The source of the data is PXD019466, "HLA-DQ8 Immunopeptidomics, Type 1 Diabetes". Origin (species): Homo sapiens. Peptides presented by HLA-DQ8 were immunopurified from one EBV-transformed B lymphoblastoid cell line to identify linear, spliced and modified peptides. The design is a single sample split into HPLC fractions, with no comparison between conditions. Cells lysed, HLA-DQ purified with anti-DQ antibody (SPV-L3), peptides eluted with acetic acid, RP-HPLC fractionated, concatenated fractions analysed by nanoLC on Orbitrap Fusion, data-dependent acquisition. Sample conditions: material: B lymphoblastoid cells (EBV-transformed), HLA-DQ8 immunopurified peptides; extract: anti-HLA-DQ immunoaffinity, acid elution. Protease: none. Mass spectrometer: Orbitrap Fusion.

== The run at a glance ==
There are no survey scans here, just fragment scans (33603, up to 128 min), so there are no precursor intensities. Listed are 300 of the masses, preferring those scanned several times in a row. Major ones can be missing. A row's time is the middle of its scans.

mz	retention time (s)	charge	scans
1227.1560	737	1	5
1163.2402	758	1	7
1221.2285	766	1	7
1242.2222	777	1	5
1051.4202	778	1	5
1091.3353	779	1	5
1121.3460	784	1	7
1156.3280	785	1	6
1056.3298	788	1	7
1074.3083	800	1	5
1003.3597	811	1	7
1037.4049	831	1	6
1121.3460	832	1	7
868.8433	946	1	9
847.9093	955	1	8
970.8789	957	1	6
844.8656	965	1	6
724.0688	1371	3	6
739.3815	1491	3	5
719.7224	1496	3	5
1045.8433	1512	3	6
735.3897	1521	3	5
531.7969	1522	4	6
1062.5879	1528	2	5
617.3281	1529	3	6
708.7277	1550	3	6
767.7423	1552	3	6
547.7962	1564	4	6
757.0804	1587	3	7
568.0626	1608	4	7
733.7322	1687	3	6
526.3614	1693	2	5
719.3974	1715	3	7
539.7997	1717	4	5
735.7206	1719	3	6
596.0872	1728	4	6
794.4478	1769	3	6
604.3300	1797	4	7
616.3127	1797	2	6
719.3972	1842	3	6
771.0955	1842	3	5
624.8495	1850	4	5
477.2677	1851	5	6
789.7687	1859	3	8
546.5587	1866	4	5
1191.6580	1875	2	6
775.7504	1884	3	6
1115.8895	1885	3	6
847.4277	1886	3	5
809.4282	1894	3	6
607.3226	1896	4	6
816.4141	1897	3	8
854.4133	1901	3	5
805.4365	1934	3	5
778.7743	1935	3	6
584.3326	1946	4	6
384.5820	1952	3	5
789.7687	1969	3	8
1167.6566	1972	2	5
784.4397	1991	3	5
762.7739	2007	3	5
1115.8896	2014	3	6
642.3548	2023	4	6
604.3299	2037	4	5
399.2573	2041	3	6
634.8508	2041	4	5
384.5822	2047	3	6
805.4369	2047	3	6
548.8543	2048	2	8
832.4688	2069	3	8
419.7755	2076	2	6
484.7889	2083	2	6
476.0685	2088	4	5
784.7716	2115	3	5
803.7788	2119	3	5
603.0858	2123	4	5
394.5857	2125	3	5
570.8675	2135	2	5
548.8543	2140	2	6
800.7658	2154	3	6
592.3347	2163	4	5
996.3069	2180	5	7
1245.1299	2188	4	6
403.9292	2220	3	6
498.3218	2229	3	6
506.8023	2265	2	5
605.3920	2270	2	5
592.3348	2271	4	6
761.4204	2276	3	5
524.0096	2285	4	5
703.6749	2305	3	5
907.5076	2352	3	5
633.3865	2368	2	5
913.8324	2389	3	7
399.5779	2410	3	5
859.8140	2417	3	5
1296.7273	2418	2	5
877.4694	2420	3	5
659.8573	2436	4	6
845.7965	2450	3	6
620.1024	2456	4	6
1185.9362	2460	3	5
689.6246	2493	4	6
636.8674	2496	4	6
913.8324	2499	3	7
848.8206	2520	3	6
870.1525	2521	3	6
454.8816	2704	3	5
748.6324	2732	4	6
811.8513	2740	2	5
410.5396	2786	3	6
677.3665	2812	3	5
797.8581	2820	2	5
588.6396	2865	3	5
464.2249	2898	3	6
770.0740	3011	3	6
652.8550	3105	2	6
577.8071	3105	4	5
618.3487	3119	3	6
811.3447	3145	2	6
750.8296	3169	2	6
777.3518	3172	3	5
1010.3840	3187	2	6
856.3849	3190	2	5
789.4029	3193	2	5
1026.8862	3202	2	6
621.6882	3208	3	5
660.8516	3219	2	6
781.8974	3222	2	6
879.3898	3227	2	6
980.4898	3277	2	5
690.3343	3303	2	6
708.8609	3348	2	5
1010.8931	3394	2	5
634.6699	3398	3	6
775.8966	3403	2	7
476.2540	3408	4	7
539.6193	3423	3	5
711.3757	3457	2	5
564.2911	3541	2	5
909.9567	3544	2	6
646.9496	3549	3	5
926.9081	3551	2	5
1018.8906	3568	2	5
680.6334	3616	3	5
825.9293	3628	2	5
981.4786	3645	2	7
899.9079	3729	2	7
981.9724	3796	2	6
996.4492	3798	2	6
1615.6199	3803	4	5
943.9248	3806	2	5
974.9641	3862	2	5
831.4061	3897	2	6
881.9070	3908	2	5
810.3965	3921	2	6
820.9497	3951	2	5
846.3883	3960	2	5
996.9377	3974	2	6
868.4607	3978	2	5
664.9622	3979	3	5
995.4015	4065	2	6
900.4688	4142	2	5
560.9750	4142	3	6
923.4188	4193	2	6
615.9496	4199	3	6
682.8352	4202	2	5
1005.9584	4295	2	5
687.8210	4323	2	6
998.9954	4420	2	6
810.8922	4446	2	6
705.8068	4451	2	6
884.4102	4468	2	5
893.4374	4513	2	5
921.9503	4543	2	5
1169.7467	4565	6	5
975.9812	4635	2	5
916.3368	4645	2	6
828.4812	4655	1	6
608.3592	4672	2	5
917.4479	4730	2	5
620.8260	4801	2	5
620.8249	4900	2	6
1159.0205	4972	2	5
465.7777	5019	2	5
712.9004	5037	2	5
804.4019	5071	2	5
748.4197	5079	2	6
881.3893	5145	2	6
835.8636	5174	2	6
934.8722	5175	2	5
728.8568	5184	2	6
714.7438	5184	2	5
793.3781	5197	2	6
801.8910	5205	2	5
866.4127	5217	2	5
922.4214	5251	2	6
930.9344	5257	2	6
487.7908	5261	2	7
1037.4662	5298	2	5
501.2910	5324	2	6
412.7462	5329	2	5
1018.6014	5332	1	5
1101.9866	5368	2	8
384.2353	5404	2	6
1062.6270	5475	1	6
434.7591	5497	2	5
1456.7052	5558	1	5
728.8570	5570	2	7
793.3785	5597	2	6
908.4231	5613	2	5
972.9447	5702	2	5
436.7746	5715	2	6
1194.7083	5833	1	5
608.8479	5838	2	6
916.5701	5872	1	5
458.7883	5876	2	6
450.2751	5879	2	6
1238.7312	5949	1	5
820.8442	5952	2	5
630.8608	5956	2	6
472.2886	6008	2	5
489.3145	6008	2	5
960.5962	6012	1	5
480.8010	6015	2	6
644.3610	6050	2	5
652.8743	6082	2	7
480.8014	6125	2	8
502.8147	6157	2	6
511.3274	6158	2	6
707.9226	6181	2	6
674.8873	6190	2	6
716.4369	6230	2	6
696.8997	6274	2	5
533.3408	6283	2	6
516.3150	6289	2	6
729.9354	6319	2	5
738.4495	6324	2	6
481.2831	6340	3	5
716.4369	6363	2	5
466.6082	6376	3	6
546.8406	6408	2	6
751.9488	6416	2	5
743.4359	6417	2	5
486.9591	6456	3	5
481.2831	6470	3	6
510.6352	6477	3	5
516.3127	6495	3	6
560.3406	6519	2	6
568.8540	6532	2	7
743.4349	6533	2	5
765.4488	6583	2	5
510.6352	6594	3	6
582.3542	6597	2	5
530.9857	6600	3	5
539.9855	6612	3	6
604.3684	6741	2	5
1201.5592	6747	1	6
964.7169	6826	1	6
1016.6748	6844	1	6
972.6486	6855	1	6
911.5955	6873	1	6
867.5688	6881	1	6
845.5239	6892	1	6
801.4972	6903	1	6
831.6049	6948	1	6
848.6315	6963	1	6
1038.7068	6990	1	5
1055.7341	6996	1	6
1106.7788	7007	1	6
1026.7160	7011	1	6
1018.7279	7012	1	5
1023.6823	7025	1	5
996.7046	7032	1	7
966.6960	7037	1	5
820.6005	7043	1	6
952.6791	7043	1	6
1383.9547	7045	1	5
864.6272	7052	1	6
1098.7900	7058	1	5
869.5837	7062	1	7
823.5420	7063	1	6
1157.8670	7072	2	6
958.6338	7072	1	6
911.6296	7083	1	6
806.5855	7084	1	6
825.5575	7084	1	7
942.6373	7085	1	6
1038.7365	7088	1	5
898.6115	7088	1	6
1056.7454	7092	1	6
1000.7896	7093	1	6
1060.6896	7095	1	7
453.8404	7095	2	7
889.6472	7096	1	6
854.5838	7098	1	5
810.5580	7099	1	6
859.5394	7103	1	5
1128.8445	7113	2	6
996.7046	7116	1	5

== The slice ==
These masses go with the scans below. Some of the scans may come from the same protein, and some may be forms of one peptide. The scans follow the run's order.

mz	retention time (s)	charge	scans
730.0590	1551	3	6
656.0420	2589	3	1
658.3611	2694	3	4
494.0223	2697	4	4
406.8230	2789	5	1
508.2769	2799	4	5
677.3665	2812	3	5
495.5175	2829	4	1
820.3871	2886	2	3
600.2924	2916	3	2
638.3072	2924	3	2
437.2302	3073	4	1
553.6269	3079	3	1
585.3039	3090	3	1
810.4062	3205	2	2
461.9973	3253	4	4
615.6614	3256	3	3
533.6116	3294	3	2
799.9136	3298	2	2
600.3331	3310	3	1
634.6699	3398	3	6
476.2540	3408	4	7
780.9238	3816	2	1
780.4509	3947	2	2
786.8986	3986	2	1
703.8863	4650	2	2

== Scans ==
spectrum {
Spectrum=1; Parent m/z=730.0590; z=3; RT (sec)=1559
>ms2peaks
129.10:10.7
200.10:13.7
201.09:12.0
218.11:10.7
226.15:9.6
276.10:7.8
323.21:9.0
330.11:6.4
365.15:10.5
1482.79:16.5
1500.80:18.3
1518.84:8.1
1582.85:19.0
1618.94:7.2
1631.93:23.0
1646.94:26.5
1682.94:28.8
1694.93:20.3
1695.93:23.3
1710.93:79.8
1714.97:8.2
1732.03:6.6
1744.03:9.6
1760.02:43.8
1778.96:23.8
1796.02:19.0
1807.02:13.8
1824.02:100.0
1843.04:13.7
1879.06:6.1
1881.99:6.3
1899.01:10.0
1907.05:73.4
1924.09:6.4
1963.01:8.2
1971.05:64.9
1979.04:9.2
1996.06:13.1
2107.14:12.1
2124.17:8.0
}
Peaks accounted for: -
Interpretation: no reliable match

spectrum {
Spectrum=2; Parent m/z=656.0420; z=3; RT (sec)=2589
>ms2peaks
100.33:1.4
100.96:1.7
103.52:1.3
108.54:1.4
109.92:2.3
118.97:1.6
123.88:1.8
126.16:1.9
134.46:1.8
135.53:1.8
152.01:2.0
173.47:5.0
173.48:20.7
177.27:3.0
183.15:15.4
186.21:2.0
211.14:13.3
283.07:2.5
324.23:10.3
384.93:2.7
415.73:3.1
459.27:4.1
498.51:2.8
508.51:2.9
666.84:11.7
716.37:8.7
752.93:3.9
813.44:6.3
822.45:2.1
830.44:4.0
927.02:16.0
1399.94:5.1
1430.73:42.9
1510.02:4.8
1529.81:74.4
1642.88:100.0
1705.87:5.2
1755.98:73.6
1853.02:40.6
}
Peaks accounted for: y6+ (830.44), y6++ (415.73), y12+ (1430.73), y13+ (1529.81), y14+ (1642.88), y15+ (1755.98), y16+ (1853.02), y16++ (927.02), b2+ (211.14), b3+ (324.23), y14-NH3++ (813.44), a2+ (183.15)
Interpretation: IPLLVVGNKSDLEERRQ
ID confidence: high, 90%
From: Ras-related protein Ral-B (RALB, P11234)

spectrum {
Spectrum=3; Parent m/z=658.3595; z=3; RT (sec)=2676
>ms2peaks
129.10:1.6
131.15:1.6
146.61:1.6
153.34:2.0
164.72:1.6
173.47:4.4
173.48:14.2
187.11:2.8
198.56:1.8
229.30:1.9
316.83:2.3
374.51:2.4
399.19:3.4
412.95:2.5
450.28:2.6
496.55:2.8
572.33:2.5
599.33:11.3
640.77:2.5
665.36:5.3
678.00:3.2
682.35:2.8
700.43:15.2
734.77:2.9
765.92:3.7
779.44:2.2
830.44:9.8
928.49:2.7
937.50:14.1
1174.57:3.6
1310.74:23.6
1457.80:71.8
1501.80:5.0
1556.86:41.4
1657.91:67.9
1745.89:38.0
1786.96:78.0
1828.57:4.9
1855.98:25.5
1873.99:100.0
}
Peaks accounted for: y3+ (450.28), y5+ (700.43), y9++ (599.33), y10+ (1310.74), y11+ (1457.80), y12+ (1556.86), y13+ (1657.91), y14+ (1786.96), y15+ (1873.99), y15++ (937.50), b2+ (187.11), y1-H2O+ (129.10), y15-H2O+ (1855.98), y15-H2O++ (928.49), b4-H2O+ (399.19)
Interpretation: VSETVFLPREDHLFRK
ID confidence: very high, 99%
From: HLA class II histocompatibility antigen, DR alpha chain (HLA-DRA, P01903)

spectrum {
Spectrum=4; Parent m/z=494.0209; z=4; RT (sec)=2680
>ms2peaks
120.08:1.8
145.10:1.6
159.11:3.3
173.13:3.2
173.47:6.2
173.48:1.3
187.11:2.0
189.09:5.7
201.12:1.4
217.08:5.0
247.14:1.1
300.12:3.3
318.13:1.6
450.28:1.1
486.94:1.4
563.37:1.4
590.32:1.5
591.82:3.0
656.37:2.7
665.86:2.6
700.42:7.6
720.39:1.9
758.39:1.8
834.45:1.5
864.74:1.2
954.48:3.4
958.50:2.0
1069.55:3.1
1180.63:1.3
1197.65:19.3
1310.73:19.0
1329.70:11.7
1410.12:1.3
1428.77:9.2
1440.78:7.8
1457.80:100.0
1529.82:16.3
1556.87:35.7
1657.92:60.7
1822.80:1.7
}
Same neutral mass as scan 3, in a different charge state and at about the same time. Recurring here: scan 3's b2+, y3+, y5+, y10+, y11+, y12+ and y13+.
Peaks accounted for: y3+ (450.28), y4+ (563.37), y5+ (700.42), y9+ (1197.65), y10+ (1310.73), y11+ (1457.80), y12+ (1556.87), y13+ (1657.92), b2+ (187.11), y9-NH3+ (1180.63), y9-H2O++ (590.32), y11-NH3+ (1440.78), y11-H2O++ (720.39), a2+ (159.11), int(TV-CO) (173.13), int(SE-CO) (189.09), int(TV) (201.12), int(SE) (217.08), int(VF) (247.14), int(SET-H2O) (300.12), int(SET) (318.13), immonium F (120.08)
Interpretation: VSETVFLPREDHLFRK
ID confidence: very high, 99%
From: HLA class II histocompatibility antigen, DR alpha chain (HLA-DRA, P01903)

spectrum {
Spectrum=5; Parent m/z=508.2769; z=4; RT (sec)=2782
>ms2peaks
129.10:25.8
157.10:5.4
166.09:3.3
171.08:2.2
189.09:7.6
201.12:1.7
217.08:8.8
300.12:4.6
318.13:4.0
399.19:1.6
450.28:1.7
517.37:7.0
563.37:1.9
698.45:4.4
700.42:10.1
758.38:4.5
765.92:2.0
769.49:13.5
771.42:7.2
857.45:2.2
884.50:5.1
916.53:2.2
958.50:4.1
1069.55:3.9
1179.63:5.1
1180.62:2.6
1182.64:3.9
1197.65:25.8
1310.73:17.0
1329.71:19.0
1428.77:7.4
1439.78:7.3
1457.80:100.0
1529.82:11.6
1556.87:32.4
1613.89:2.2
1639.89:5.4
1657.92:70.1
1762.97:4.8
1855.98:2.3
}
Against scan 3, this peptide measures about 57.02 Da heavier. Recurring here: that scan's y3+, y5+, y10+, y11+, y12+ and y13+.
Peaks accounted for: y3+ (450.28), y4+ (563.37), y5+ (700.42), y9+ (1197.65), y10+ (1310.73), y11+ (1457.80), y12+ (1556.87), y13+ (1657.92), b2+ (157.10), y9-H2O+ (1179.63), y9-NH3+ (1180.62), y11-H2O+ (1439.78), y13-H2O+ (1639.89), y15-H2O+ (1855.98), a2+ (129.10), int(SE-CO) (189.09), int(TV) (201.12), int(SE) (217.08), int(SET-H2O) (300.12), int(SET) (318.13)
Interpretation: GVSETVFLPREDHLFRK
ID confidence: very high, 99%
From: HLA class II histocompatibility antigen, DR alpha chain (HLA-DRA, P01903)

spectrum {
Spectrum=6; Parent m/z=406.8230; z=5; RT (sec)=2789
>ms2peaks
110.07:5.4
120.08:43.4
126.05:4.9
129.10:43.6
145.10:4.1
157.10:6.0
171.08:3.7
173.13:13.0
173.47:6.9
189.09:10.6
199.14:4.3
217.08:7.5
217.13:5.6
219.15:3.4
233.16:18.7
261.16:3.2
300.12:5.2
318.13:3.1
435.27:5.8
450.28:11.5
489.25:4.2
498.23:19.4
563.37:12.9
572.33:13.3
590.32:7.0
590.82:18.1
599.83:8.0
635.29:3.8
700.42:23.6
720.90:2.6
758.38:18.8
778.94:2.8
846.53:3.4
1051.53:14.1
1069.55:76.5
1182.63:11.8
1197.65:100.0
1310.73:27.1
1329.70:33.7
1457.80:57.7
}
The same neutral mass as scan 5, at another charge and at about the same time. Recurring here: scan 5's b2+, y3+, y4+, y5+, y9+, y10+ and y11+.
Peaks accounted for: y3+ (450.28), y4+ (563.37), y5+ (700.42), y9+ (1197.65), y10+ (1310.73), y11+ (1457.80), y12++ (778.94), b2+ (157.10), y3-NH3++ (217.13), y9-H2O++ (590.32), y9-NH3++ (590.82), y11-NH3++ (720.90), a2+ (129.10), int(SE-CO) (189.09), int(SE) (217.08), int(FL-CO) (233.16), int(FL) (261.16), int(SET-H2O) (300.12), int(SET) (318.13), int(PRED) (498.23), int(PREDH) (635.29), immonium H (110.07), immonium F (120.08)
Interpretation: GVSETVFLPREDHLFRK
ID confidence: very high, 99%
From: HLA class II histocompatibility antigen, DR alpha chain (HLA-DRA, P01903)

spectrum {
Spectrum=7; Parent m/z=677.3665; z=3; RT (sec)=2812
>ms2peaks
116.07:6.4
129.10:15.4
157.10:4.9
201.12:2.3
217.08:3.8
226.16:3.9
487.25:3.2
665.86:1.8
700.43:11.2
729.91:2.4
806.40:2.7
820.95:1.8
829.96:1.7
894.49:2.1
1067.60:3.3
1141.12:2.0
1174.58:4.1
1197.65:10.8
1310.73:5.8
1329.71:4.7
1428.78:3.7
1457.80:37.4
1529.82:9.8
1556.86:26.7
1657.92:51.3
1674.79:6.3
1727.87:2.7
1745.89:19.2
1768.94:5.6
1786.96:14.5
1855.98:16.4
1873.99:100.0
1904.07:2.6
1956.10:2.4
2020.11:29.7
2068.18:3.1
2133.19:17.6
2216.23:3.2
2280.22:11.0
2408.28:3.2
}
The same neutral mass as scan 5, at another charge and at about the same time. Shared peaks include scan 5's b2+, y5+, y9+, y10+, y11+, y12+ and y13+.
Peaks accounted for: y5+ (700.43), y9+ (1197.65), y10+ (1310.73), y11+ (1457.80), y12+ (1556.86), y13+ (1657.92), y14+ (1786.96), y15+ (1873.99), b2+ (157.10), b15+ (1727.87), y13-NH3++ (820.95), y14-H2O+ (1768.94), y15-H2O+ (1855.98), a2+ (129.10), int(TV) (201.12), int(SE) (217.08)
Interpretation: GVSETVFLPREDHLFRK
ID confidence: very high, 99%
From: HLA class II histocompatibility antigen, DR alpha chain (HLA-DRA, P01903)

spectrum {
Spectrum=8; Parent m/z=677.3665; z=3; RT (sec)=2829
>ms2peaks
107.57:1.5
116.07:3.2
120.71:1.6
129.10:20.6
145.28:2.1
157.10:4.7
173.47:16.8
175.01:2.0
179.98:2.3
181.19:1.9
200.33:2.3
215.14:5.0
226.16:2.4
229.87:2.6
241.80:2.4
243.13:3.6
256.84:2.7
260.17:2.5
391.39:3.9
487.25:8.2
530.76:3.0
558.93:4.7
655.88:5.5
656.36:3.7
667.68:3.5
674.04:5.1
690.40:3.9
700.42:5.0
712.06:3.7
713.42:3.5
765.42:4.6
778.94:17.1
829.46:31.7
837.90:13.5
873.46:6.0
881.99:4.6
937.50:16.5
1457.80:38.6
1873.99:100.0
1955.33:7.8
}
The same precursor as scan 7 and at about the same time. The peaks in common include scan 7's b2+, y5+, y11+ and y15+.
Peaks accounted for: y5+ (700.42), y10++ (655.88), y11+ (1457.80), y12++ (778.94), y13++ (829.46), y15+ (1873.99), y15++ (937.50), b2+ (157.10), a2+ (129.10)
Interpretation: GVSETVFLPREDHLFRK
ID confidence: high, 90%
From: HLA class II histocompatibility antigen, DR alpha chain (HLA-DRA, P01903)

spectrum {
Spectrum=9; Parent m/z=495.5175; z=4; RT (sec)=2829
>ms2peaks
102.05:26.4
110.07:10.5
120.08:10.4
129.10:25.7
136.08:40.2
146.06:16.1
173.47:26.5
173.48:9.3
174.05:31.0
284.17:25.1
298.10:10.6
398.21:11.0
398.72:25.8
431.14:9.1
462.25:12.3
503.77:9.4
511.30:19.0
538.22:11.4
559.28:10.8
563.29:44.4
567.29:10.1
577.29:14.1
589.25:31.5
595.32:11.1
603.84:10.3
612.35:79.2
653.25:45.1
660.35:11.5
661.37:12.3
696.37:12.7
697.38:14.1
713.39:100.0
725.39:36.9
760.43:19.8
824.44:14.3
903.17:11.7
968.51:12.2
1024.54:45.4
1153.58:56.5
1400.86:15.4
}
Peaks accounted for: y2+ (284.17), y3+ (398.21), y4+ (511.30), y5+ (612.35), y6+ (713.39), b6+ (725.39), b9+ (1024.54), b10+ (1153.58), b10++ (577.29), y1-H2O+ (129.10), y5-NH3+ (595.32), y6-NH3+ (696.37), b9-H2O++ (503.77), parent+++ (660.35), immonium E (102.05), immonium H (110.07)
Interpretation: (pyro)-QKKVEELEGEITTLNHK
ID confidence: very high, 99%
From: Bone marrow stromal antigen 2 (BST2, Q10589)

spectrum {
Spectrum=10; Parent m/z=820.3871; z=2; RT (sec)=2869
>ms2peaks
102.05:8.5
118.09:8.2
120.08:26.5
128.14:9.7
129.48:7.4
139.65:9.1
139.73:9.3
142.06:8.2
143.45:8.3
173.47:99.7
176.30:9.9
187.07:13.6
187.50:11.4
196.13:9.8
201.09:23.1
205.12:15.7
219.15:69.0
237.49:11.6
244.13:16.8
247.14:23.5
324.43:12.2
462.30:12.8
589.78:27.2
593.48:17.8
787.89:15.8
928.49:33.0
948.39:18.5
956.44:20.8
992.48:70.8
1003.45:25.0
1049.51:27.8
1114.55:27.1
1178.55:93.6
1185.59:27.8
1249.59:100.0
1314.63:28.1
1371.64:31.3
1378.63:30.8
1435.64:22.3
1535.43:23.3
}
Peaks accounted for: y1+ (118.09), y2+ (205.12), b2+ (247.14), b8+ (992.48), b9+ (1049.51), b10+ (1178.55), b10++ (589.78), b11+ (1249.59), b12+ (1378.63), b13+ (1435.64), y3-H2O+ (244.13), b8-CH4SO+ (928.49), b10-CH4SO+ (1114.55), b11-CH4SO+ (1185.59), b12-CH4SO+ (1314.63), b13-CH4SO+ (1371.64), a2+ (219.15), int(EG) (187.07), int(AE) (201.09), immonium E (102.05), immonium F (120.08)
Interpretation: FVEIRM(ox)AEGEAEGSV
ID confidence: very high, 99%
From: Optineurin (OPTN, Q96CV9)

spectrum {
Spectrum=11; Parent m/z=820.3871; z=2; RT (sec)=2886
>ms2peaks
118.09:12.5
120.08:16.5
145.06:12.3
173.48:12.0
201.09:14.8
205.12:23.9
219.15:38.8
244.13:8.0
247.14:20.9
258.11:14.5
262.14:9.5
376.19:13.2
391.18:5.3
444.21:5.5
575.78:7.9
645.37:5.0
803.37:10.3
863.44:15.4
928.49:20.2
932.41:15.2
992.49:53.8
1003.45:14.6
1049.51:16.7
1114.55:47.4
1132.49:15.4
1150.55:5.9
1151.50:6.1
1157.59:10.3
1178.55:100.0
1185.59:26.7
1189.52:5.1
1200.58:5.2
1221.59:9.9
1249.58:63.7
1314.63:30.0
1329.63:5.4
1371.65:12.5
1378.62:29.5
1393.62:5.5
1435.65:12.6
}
Same precursor as scan 10 and at about the same time. The peaks in common include scan 10's b8+, b9+, b10+, b11+, b12+, b13+, y1+ and y2+.
Peaks accounted for: y1+ (118.09), y2+ (205.12), y3+ (262.14), y4+ (391.18), y11+ (1151.50), y13+ (1393.62), b2+ (247.14), b3+ (376.19), b5+ (645.37), b7+ (863.44), b8+ (992.49), b9+ (1049.51), b10+ (1178.55), b11+ (1249.58), b12+ (1378.62), b13+ (1435.65), y3-H2O+ (244.13), y5-H2O+ (444.21), y12-CH4SO+ (1200.58), y13-CH4SO+ (1329.63), b8-CH4SO+ (928.49), b10-CH4SO+ (1114.55), b11-CH4SO+ (1185.59), b12-CH4SO+ (1314.63), b13-CH4SO+ (1371.65), a2+ (219.15), a10+ (1150.55), a11+ (1221.59), int(GS) (145.06), int(AE) (201.09), int(AEG) (258.11), immonium F (120.08)
Interpretation: FVEIRM(ox)AEGEAEGSV
ID confidence: very high, 99%
From: Optineurin (OPTN, Q96CV9)

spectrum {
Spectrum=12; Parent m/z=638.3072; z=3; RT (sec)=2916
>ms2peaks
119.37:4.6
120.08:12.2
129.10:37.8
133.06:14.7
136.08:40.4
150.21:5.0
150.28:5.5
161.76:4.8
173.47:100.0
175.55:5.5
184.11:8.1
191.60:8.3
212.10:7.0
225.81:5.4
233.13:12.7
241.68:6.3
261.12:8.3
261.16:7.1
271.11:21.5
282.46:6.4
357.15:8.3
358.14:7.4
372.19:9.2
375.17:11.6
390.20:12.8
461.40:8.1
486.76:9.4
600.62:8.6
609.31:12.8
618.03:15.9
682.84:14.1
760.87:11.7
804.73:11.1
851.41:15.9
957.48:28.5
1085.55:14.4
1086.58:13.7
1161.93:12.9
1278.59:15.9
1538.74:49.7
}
Peaks accounted for: y1+ (133.06), y2+ (261.16), y3+ (390.20), y11++ (609.31), y12++ (682.84), y14+ (1538.74), y15++ (851.41), b2+ (212.10), b3+ (375.17), y3-H2O+ (372.19), y14-H2O++ (760.87), b3-H2O+ (357.15), b3-NH3+ (358.14), a2+ (184.11), immonium F (120.08), immonium Y (136.08)
Interpretation: NPYSSFGATLVRDDEKN
ID confidence: high, 90%
From: Melanoregulin (MREG, Q8N565)

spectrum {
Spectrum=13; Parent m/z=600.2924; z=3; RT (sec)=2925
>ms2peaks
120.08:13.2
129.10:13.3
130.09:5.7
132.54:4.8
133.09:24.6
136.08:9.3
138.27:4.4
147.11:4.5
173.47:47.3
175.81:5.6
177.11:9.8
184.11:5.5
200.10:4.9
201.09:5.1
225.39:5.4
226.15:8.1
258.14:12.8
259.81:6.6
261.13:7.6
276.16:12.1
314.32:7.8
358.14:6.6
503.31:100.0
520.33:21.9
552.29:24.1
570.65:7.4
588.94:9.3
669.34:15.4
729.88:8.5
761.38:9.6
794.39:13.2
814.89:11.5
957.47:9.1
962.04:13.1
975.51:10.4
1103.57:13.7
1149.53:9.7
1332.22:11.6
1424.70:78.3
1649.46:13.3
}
Against scan 12, the neutral mass is about 114.04 Da lighter. Moved by the same mass, divided by the ion's charge: that scan's y2+ to 147.11 (y1+ here), y3+ to 276.16 (y2+ here), y11++ to 552.29 (y10++ here), y14+ to 1424.70 (y13+ here), y15++ to 794.39 (y14++ here).
Peaks accounted for: y1+ (147.11), y2+ (276.16), y6+ (761.38), y8+ (975.51), y10+ (1103.57), y10++ (552.29), y12++ (669.34), y13+ (1424.70), y14++ (794.39), y1-H2O+ (129.10), y1-NH3+ (130.09), y2-H2O+ (258.14), b3-NH3+ (358.14), a2+ (184.11), immonium F (120.08), immonium Y (136.08)
Interpretation: NPYSSFGATLVRDDEK
ID confidence: very high, 99%
From: Melanoregulin (MREG, Q8N565)

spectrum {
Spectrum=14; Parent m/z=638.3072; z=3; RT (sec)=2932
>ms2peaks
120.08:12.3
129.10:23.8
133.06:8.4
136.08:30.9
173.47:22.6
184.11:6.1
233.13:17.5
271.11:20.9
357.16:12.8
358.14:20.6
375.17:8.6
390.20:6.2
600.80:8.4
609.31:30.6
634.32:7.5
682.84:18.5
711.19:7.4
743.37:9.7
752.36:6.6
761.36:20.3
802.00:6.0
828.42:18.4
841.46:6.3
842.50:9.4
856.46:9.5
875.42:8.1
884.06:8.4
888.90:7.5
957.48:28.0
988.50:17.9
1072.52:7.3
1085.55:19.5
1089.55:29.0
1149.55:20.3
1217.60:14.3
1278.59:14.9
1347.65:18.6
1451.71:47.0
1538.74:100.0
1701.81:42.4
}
The same precursor as scan 12 and at about the same time. Shared peaks include that scan's b3+, y1+, y3+, y11++, y12++ and y14+.
Peaks accounted for: y1+ (133.06), y3+ (390.20), y7+ (875.42), y8+ (988.50), y9+ (1089.55), y11+ (1217.60), y11++ (609.31), y12++ (682.84), y13+ (1451.71), y14+ (1538.74), y15+ (1701.81), b3+ (375.17), y9-NH3+ (1072.52), y11-NH3++ (600.80), y12-NH3+ (1347.65), y14-NH3++ (761.36), b3-H2O+ (357.16), b3-NH3+ (358.14), a2+ (184.11), immonium F (120.08), immonium Y (136.08)
Interpretation: NPYSSFGATLVRDDEKN
ID confidence: very high, 99%
From: Melanoregulin (MREG, Q8N565)

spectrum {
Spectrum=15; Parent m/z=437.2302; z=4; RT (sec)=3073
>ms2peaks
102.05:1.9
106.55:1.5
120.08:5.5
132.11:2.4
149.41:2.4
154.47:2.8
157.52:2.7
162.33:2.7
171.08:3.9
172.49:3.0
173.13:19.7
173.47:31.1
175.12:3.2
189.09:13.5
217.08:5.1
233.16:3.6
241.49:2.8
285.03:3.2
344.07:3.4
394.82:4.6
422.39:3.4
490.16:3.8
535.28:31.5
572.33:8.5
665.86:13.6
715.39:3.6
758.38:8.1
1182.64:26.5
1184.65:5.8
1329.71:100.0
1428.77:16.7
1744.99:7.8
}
Peaks accounted for: y1+ (175.12), y4+ (572.33), y8++ (535.28), y9+ (1182.64), y10+ (1329.71), y11+ (1428.77), b2+ (217.08), a2+ (189.09), immonium E (102.05), immonium F (120.08)
Interpretation: SETVFLPREDHLFR
ID confidence: very high, 99%
From: HLA class II histocompatibility antigen, DR alpha chain (HLA-DRA, P01903)

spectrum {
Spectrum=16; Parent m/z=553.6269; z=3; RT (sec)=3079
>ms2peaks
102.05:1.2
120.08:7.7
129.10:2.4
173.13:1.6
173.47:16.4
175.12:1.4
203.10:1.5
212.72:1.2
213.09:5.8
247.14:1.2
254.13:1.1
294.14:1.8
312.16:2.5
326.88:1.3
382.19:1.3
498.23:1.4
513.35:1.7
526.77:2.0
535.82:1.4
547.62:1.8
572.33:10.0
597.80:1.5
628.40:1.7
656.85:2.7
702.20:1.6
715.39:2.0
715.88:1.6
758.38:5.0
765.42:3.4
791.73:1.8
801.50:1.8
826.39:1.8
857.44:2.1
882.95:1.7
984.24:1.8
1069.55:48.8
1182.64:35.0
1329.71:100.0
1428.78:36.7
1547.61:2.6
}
Compared with scan 15, the neutral mass is about 87.03 Da lighter. Shared peaks include scan 15's y1+, y4+, y9+, y10+ and y11+.
Peaks accounted for: y1+ (175.12), y4+ (572.33), y8+ (1069.55), y9+ (1182.64), y10+ (1329.71), y11+ (1428.78), y12++ (765.42), y8-NH3++ (526.77), y10-NH3++ (656.85), b2-H2O+ (213.09), b3-H2O+ (312.16), a1+ (102.05), a2+ (203.10), parent-H2O+++ (547.62), int(VF) (247.14), int(PRED) (498.23), immonium F (120.08)
Interpretation: ETVFLPREDHLFR
ID confidence: very high, 99%
From: HLA class II histocompatibility antigen, DR alpha chain (HLA-DRA, P01903)

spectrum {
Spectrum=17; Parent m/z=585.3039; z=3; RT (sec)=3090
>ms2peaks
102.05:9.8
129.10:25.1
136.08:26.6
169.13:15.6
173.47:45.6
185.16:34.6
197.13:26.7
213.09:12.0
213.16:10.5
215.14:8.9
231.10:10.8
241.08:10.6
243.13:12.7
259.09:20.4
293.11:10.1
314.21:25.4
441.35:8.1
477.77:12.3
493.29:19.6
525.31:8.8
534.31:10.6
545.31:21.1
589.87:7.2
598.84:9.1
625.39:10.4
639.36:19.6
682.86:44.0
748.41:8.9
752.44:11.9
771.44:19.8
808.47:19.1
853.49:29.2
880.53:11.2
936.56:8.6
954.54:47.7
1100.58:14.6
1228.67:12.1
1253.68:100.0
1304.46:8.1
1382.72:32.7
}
Peaks accounted for: y4+ (525.31), y5+ (639.36), y6+ (752.44), y7+ (853.49), y8+ (954.54), y8++ (477.77), y9++ (534.31), y10++ (598.84), y11+ (1253.68), y12+ (1382.72), y13++ (748.41), b2+ (259.09), y2-NH3+ (243.13), y12-H2O++ (682.86), b2-H2O+ (241.08), a1+ (102.05), a2+ (231.10), int(IT-H2O) (197.13), int(IT) (215.14), int(LNHK) (493.29)
Interpretation: EELEGEITTLNHKLQ
ID confidence: very high, 99%
From: Bone marrow stromal antigen 2 (BST2, Q10589)

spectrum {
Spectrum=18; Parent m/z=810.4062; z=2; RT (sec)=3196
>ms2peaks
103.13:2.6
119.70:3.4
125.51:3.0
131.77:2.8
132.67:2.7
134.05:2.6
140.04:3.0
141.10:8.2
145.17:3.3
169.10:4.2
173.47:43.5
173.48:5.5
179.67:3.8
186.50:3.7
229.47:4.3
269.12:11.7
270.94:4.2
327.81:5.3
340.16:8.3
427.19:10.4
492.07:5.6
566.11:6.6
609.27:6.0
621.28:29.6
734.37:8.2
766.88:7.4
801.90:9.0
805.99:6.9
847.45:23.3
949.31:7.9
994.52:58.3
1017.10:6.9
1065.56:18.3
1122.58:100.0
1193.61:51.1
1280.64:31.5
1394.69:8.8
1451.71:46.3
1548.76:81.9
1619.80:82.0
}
Peaks accounted for: y5+ (621.28), y6+ (734.37), y7+ (847.45), y8+ (994.52), y9+ (1065.56), y10+ (1122.58), y11+ (1193.61), y12+ (1280.64), y13+ (1394.69), y14+ (1451.71), y15+ (1548.76), b2+ (169.10), b4+ (340.16), b5+ (427.19), b8-NH3+ (609.27), a2+ (141.10), parent-NH3++ (801.90), parent+ (1619.80), int(PGN) (269.12)
Interpretation: APGNSAGAFLIRESET
ID confidence: very high, 99%
From: Tyrosine-protein kinase Lyn (LYN, P07948)

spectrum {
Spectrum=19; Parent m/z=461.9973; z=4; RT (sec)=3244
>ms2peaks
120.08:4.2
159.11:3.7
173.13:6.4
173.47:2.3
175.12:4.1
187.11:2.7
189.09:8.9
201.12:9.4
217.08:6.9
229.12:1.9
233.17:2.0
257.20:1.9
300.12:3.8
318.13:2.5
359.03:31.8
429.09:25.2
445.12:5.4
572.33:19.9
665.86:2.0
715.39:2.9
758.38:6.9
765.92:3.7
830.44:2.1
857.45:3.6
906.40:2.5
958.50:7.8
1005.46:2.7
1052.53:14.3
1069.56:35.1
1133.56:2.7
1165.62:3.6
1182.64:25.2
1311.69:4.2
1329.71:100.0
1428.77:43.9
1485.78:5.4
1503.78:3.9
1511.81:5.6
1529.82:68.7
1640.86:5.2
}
Against scan 15, the neutral mass is about 99.07 Da heavier. Recurring here: scan 15's y1+, y4+, y9+, y10+ and y11+.
Peaks accounted for: y1+ (175.12), y4+ (572.33), y8+ (1069.56), y9+ (1182.64), y10+ (1329.71), y11+ (1428.77), y12+ (1529.82), b2+ (187.11), y8-NH3+ (1052.53), y9-NH3+ (1165.62), y10-H2O+ (1311.69), y12-H2O+ (1511.81), y13-H2O+ (1640.86), a2+ (159.11), int(TV-CO) (173.13), int(SE-CO) (189.09), int(TV) (201.12), int(SE) (217.08), int(SET-H2O) (300.12), int(SET) (318.13), immonium F (120.08)
Interpretation: VSETVFLPREDHLFR
ID confidence: very high, 99%
From: HLA class II histocompatibility antigen, DR alpha chain (HLA-DRA, P01903)

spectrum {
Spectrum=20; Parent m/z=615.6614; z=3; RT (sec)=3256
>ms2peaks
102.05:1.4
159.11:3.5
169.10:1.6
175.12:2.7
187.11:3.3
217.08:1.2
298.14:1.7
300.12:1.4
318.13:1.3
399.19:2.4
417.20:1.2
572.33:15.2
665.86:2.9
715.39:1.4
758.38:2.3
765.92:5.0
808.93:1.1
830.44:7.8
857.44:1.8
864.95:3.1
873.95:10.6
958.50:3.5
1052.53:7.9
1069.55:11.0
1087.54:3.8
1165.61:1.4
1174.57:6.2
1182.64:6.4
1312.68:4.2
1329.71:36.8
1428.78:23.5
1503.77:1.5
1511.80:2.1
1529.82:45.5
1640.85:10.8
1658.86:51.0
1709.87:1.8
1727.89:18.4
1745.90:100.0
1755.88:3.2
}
Same neutral mass as scan 19, at another charge and at about the same time. Shared peaks include scan 19's b2+, y1+, y4+, y8+, y9+, y10+, y11+ and y12+.
Peaks accounted for: y1+ (175.12), y4+ (572.33), y8+ (1069.55), y9+ (1182.64), y10+ (1329.71), y11+ (1428.78), y12+ (1529.82), y13+ (1658.86), y14+ (1745.90), b2+ (187.11), b4+ (417.20), y8-NH3+ (1052.53), y9-NH3+ (1165.61), y10-NH3+ (1312.68), y12-H2O+ (1511.80), y13-H2O+ (1640.85), y14-H2O+ (1727.89), b2-H2O+ (169.10), b3-H2O+ (298.14), b4-H2O+ (399.19), a2+ (159.11), int(SE) (217.08), int(SET-H2O) (300.12), int(SET) (318.13), immonium E (102.05)
Interpretation: VSETVFLPREDHLFR
ID confidence: very high, 99%
From: HLA class II histocompatibility antigen, DR alpha chain (HLA-DRA, P01903)

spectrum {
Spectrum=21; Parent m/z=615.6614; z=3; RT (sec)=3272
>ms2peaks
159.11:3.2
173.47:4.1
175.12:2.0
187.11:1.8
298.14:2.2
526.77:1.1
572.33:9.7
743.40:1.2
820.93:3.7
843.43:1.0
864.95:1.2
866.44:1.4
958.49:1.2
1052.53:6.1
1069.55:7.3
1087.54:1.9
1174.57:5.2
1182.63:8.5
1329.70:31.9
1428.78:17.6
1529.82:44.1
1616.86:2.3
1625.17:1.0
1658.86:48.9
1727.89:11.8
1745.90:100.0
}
Same precursor as scan 20 and at about the same time. The peaks in common include that scan's y4+, y8+, y9+, y10+, y11+, y12+, y13+ and y14+.
Peaks accounted for: y1+ (175.12), y4+ (572.33), y8+ (1069.55), y9+ (1182.63), y10+ (1329.70), y11+ (1428.78), y12+ (1529.82), y13+ (1658.86), y14+ (1745.90), b2+ (187.11), y8-NH3+ (1052.53), y8-NH3++ (526.77), y13-H2O++ (820.93), y14-H2O+ (1727.89), b3-H2O+ (298.14), a2+ (159.11)
Interpretation: VSETVFLPREDHLFR
ID confidence: very high, 99%
From: HLA class II histocompatibility antigen, DR alpha chain (HLA-DRA, P01903)

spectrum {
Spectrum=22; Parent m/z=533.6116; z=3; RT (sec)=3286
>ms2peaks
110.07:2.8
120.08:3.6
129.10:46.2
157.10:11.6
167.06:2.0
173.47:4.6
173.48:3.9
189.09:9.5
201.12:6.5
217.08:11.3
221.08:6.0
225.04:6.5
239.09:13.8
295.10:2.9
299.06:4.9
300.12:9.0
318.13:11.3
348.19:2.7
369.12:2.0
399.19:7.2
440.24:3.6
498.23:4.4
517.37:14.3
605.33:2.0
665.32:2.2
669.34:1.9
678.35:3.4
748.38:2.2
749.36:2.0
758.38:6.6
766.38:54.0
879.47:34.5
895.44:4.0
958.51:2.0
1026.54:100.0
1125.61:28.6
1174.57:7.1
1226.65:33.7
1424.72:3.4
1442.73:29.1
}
Compared with scan 7, the neutral mass is about 431.26 Da lighter. Recurring here: that scan's b2+. Moved by the same mass: scan 7's y9+ to 766.38 (y6+ here), y10+ to 879.47 (y7+ here), y11+ to 1026.54 (y8+ here), y12+ to 1125.61 (y9+ here), y13+ to 1226.65 (y10+ here).
Peaks accounted for: y6+ (766.38), y7+ (879.47), y7++ (440.24), y8+ (1026.54), y9+ (1125.61), y10+ (1226.65), y11++ (678.35), y12+ (1442.73), b2+ (157.10), y6-H2O+ (748.38), y6-NH3+ (749.36), y12-H2O+ (1424.72), a2+ (129.10), int(SE-CO) (189.09), int(TV) (201.12), int(SE) (217.08), int(SET-H2O) (300.12), int(SET) (318.13), int(TVF) (348.19), int(PRED) (498.23), immonium H (110.07), immonium F (120.08)
Interpretation: GVSETVFLPREDHL
ID confidence: very high, 99%
From: HLA class II histocompatibility antigen, DR alpha chain (HLA-DRA, P01903)

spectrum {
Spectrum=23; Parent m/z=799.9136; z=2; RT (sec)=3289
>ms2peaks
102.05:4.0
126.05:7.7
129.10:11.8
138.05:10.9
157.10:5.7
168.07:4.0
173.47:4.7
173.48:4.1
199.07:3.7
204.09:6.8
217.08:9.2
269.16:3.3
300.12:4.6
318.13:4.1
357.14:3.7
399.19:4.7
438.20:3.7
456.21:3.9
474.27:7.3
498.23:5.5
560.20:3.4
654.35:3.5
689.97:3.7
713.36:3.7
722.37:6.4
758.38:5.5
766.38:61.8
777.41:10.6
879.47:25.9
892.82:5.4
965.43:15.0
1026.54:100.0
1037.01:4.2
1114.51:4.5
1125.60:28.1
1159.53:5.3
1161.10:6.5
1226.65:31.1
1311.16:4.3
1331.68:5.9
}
Same neutral mass as scan 22, in a different charge state and at about the same time. Shared peaks include that scan's b2+, y6+, y7+, y8+, y9+ and y10+.
Peaks accounted for: y2+ (269.16), y6+ (766.38), y7+ (879.47), y8+ (1026.54), y9+ (1125.60), y10+ (1226.65), b2+ (157.10), y12-NH3++ (713.36), b5-H2O+ (456.21), a2+ (129.10), int(SE-H2O) (199.07), int(SE) (217.08), int(SET-H2O) (300.12), int(SET) (318.13), immonium E (102.05)
Interpretation: GVSETVFLPREDHL
ID confidence: very high, 98%
From: HLA class II histocompatibility antigen, DR alpha chain (HLA-DRA, P01903)

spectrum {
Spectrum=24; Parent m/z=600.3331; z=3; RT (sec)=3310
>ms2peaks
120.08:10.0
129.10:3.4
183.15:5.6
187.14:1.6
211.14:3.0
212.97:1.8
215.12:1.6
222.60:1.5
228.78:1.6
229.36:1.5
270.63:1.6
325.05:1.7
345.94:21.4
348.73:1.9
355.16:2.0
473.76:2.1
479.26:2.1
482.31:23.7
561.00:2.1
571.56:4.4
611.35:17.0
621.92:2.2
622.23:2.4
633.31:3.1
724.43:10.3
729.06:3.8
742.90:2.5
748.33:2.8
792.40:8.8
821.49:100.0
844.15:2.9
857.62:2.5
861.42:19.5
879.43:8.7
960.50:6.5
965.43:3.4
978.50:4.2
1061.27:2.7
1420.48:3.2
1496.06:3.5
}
Peaks accounted for: y4+ (482.31), y5+ (611.35), y6+ (724.43), y7+ (821.49), b4+ (479.26), b7+ (792.40), b8+ (879.43), b9+ (978.50), y2-H2O+ (211.14), b8-H2O+ (861.42), b9-H2O+ (960.50)
Interpretation: IDLHNQASVPLEPRPL
ID confidence: high, 90%
From: Inward rectifier potassium channel 2 (KCNJ2, P63252)

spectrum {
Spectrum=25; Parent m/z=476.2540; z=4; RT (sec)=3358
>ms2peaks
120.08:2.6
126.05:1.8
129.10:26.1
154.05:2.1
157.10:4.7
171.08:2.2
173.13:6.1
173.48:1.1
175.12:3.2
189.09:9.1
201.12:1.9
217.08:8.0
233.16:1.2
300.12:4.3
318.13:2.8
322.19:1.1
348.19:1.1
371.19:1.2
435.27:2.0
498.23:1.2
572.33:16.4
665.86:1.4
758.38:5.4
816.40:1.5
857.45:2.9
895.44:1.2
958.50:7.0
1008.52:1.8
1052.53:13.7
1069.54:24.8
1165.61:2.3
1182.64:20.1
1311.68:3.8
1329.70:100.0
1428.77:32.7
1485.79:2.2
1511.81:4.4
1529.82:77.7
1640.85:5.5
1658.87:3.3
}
Relative to scan 20, the neutral mass is about 57.02 Da heavier. The peaks in common include that scan's y1+, y4+, y9+, y10+, y11+, y12+ and y13+.
Peaks accounted for: y1+ (175.12), y2+ (322.19), y3+ (435.27), y4+ (572.33), y6+ (816.40), y9+ (1182.64), y10+ (1329.70), y11+ (1428.77), y12+ (1529.82), y13+ (1658.87), b2+ (157.10), y8-NH3+ (1052.53), y9-NH3+ (1165.61), y10-H2O+ (1311.68), y12-H2O+ (1511.81), y13-H2O+ (1640.85), a2+ (129.10), int(TV-CO) (173.13), int(SE-CO) (189.09), int(TV) (201.12), int(SE) (217.08), int(SET-H2O) (300.12), int(SET) (318.13), int(TVF) (348.19), int(PRED) (498.23), immonium F (120.08)
Interpretation: GVSETVFLPREDHLFR
ID confidence: very high, 99%
From: HLA class II histocompatibility antigen, DR alpha chain (HLA-DRA, P01903)

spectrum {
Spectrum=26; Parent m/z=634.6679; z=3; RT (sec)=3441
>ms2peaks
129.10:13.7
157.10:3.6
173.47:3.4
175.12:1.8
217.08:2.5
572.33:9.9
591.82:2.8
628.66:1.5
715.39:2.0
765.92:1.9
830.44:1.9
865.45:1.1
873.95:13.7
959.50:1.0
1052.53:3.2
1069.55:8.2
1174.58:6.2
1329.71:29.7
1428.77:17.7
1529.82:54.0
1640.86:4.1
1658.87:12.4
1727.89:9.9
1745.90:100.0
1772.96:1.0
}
Same neutral mass as scan 25, in a different charge state. Shared peaks include scan 25's b2+, y1+, y4+, y10+, y11+, y12+ and y13+.
Peaks accounted for: y1+ (175.12), y4+ (572.33), y8+ (1069.55), y9++ (591.82), y10+ (1329.71), y11+ (1428.77), y12+ (1529.82), y13+ (1658.87), y14+ (1745.90), b2+ (157.10), b15+ (1727.89), y8-NH3+ (1052.53), y13-H2O+ (1640.86), a2+ (129.10), parent-H2O+++ (628.66), int(SE) (217.08)
Interpretation: GVSETVFLPREDHLFR
ID confidence: very high, 99%
From: HLA class II histocompatibility antigen, DR alpha chain (HLA-DRA, P01903)

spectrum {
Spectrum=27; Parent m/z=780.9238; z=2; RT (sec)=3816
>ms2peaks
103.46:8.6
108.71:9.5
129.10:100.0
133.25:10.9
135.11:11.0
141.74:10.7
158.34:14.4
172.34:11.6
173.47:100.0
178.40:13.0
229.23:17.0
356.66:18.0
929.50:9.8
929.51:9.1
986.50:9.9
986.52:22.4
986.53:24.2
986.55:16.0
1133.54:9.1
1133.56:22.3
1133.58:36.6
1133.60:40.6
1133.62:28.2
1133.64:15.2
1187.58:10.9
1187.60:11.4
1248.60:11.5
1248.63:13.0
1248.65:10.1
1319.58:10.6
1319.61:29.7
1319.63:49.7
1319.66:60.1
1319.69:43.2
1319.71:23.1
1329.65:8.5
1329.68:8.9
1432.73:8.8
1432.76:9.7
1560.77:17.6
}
Peaks accounted for: y8+ (929.50), y9+ (986.53), y10+ (1133.60), y11+ (1248.63), y12+ (1319.66), y13+ (1432.76)
Interpretation: KIADFGLARVIEDN
ID confidence: high, 90%
From: Tyrosine-protein kinase Lyn (LYN, P07948) (or a close relative)

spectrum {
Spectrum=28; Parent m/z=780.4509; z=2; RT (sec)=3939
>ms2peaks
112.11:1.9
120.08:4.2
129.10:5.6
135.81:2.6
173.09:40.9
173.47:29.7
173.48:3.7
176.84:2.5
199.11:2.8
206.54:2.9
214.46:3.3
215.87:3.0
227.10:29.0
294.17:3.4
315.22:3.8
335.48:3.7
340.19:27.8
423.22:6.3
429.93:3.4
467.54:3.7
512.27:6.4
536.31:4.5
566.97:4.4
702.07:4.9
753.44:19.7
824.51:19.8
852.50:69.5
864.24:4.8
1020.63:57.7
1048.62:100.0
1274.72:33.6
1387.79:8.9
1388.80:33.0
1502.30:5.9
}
Peaks accounted for: y2+ (173.09), y5+ (512.27), b7+ (753.44), b8+ (852.50), b10+ (1048.62), b12+ (1274.72), a8+ (824.51), a10+ (1020.63), int(PE-CO) (199.11), int(PE) (227.10), int(PEL) (340.19), int(PVPE) (423.22), int(PVPEL) (536.31)
Interpretation: LQRNAGLVPVPELPG
ID confidence: high, 90%
From: Sorting nexin-11 (SNX11, Q9Y5W9)

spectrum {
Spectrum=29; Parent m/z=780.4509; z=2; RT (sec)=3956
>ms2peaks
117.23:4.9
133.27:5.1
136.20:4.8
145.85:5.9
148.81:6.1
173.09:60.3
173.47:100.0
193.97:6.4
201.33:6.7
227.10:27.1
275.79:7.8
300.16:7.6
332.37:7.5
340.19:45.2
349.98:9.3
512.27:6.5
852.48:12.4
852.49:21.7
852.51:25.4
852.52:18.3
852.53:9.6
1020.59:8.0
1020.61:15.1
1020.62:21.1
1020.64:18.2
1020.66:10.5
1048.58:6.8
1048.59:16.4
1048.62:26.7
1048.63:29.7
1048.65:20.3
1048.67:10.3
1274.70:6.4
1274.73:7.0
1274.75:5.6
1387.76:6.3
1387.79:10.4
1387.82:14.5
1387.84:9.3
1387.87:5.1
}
The same precursor as scan 28 and at about the same time. Recurring here: scan 28's b8+, b10+, b12+, y2+ and y5+.
Peaks accounted for: y2+ (173.09), y5+ (512.27), y11+ (1048.59), b8+ (852.51), b10+ (1048.63), b12+ (1274.73), b13+ (1387.82), int(PEL) (340.19)
Interpretation: LQRNAGLVPVPELPG
ID confidence: high, 90%
From: Sorting nexin-11 (SNX11, Q9Y5W9)

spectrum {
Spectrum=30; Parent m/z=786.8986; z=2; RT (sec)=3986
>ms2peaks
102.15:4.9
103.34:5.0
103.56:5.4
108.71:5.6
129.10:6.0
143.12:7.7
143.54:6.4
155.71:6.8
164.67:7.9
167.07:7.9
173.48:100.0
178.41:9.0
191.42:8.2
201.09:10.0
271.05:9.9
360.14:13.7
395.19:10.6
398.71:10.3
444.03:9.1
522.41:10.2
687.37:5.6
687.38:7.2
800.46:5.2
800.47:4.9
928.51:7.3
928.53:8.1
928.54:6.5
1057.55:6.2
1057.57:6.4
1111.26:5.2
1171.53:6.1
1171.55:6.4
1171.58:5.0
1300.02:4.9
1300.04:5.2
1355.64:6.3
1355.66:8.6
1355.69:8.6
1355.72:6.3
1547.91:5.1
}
Peaks accounted for: y6+ (687.38), y7+ (800.46), y8+ (928.53), y9+ (1057.57), b10+ (1171.55), b12+ (1355.69), y2-NH3+ (201.09), a2+ (143.12)
Interpretation: GLSEEEQLERALQA
ID confidence: high, 90%
From: Rhomboid-related protein 4 (RHBDD1, Q8TEB9)

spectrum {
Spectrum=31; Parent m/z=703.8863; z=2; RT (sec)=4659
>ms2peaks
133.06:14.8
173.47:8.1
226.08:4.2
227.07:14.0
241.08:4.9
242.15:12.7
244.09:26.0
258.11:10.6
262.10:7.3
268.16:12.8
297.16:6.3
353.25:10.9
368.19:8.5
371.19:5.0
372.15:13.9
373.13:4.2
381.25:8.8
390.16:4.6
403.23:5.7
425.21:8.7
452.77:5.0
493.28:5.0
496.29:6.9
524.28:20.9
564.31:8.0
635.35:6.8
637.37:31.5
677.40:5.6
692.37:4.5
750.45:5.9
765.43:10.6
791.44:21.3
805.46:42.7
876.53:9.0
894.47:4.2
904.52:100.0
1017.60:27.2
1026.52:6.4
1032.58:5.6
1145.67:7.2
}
Peaks accounted for: y1+ (133.06), y2+ (262.10), y3+ (390.16), y11+ (1026.52), b3+ (268.16), b4+ (381.25), b8+ (677.40), b10+ (805.46), b11+ (904.52), b12+ (1017.60), b13+ (1145.67), y2-H2O+ (244.09), y3-H2O+ (372.15), y3-NH3+ (373.13), a4+ (353.25), a11+ (876.53), int(LQ) (242.15), int(QE) (258.11), int(PGAA) (297.16), int(PGAAA) (368.19), int(LQE) (371.19), int(PGAAAG) (425.21), int(PGIPGA) (493.28)
Interpretation: IPGIPGAAAGVLQEN
ID confidence: very high, 99%
From: Solute carrier family 12 member 4 (SLC12A4, Q9UP95)

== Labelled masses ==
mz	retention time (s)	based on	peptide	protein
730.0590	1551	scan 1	unassigned	-
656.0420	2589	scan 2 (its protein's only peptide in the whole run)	IPLLVVGNKSDLEERRQ	RALB (rests on one peptide)
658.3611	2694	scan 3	VSETVFLPREDHLFRK	HLA-DRA
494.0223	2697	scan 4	VSETVFLPREDHLFRK	HLA-DRA
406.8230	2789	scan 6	GVSETVFLPREDHLFRK	HLA-DRA
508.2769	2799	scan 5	GVSETVFLPREDHLFRK	HLA-DRA
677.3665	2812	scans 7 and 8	GVSETVFLPREDHLFRK	HLA-DRA
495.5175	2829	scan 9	(pyro)-QKKVEELEGEITTLNHK	BST2
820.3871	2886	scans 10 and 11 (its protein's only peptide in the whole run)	FVEIRM(ox)AEGEAEGSV	OPTN (rests on one peptide)
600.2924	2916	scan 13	NPYSSFGATLVRDDEK	MREG
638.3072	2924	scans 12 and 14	NPYSSFGATLVRDDEKN	MREG
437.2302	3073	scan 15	SETVFLPREDHLFR	HLA-DRA
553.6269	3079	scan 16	ETVFLPREDHLFR	HLA-DRA
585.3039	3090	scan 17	EELEGEITTLNHKLQ	BST2
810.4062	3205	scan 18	APGNSAGAFLIRESET	LYN
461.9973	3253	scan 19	VSETVFLPREDHLFR	HLA-DRA
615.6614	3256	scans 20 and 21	VSETVFLPREDHLFR	HLA-DRA
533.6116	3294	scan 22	GVSETVFLPREDHL	HLA-DRA
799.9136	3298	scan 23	GVSETVFLPREDHL	HLA-DRA
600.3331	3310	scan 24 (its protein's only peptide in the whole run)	IDLHNQASVPLEPRPL	KCNJ2 (rests on one peptide)
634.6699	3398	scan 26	GVSETVFLPREDHLFR	HLA-DRA
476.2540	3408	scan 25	GVSETVFLPREDHLFR	HLA-DRA
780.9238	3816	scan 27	KIADFGLARVIEDN	LYN (or a close relative)
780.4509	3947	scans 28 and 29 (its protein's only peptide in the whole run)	LQRNAGLVPVPELPG	SNX11 (rests on one peptide)
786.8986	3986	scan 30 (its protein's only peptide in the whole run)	GLSEEEQLERALQA	RHBDD1 (rests on one peptide)
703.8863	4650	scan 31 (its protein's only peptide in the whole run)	IPGIPGAAAGVLQEN	SLC12A4 (rests on one peptide)

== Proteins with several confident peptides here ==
- Scans 3, 4, 5, 6, 7, 8, 15, 16, 19, 20, 21, 22, 23, 25 and 26: 7 peptides of HLA class II histocompatibility antigen, DR alpha chain (HLA-DRA, P01903). These scans cover residues 156-172 of its 254 residues.
- Scans 9 and 17: 2 peptides of Bone marrow stromal antigen 2 (BST2, Q10589). These scans cover residues 110-128 of its 180 residues.
- Scans 12, 13 and 14: 2 peptides of Melanoregulin (MREG, Q8N565). These scans cover residues 35-51 of its 214 residues.
- Scans 18 and 27: 2 peptides of Tyrosine-protein kinase Lyn (LYN, P07948). These scans cover residues 145-160 and 382-395 of its 512 residues. 1 of the peptides could also come from a close relative.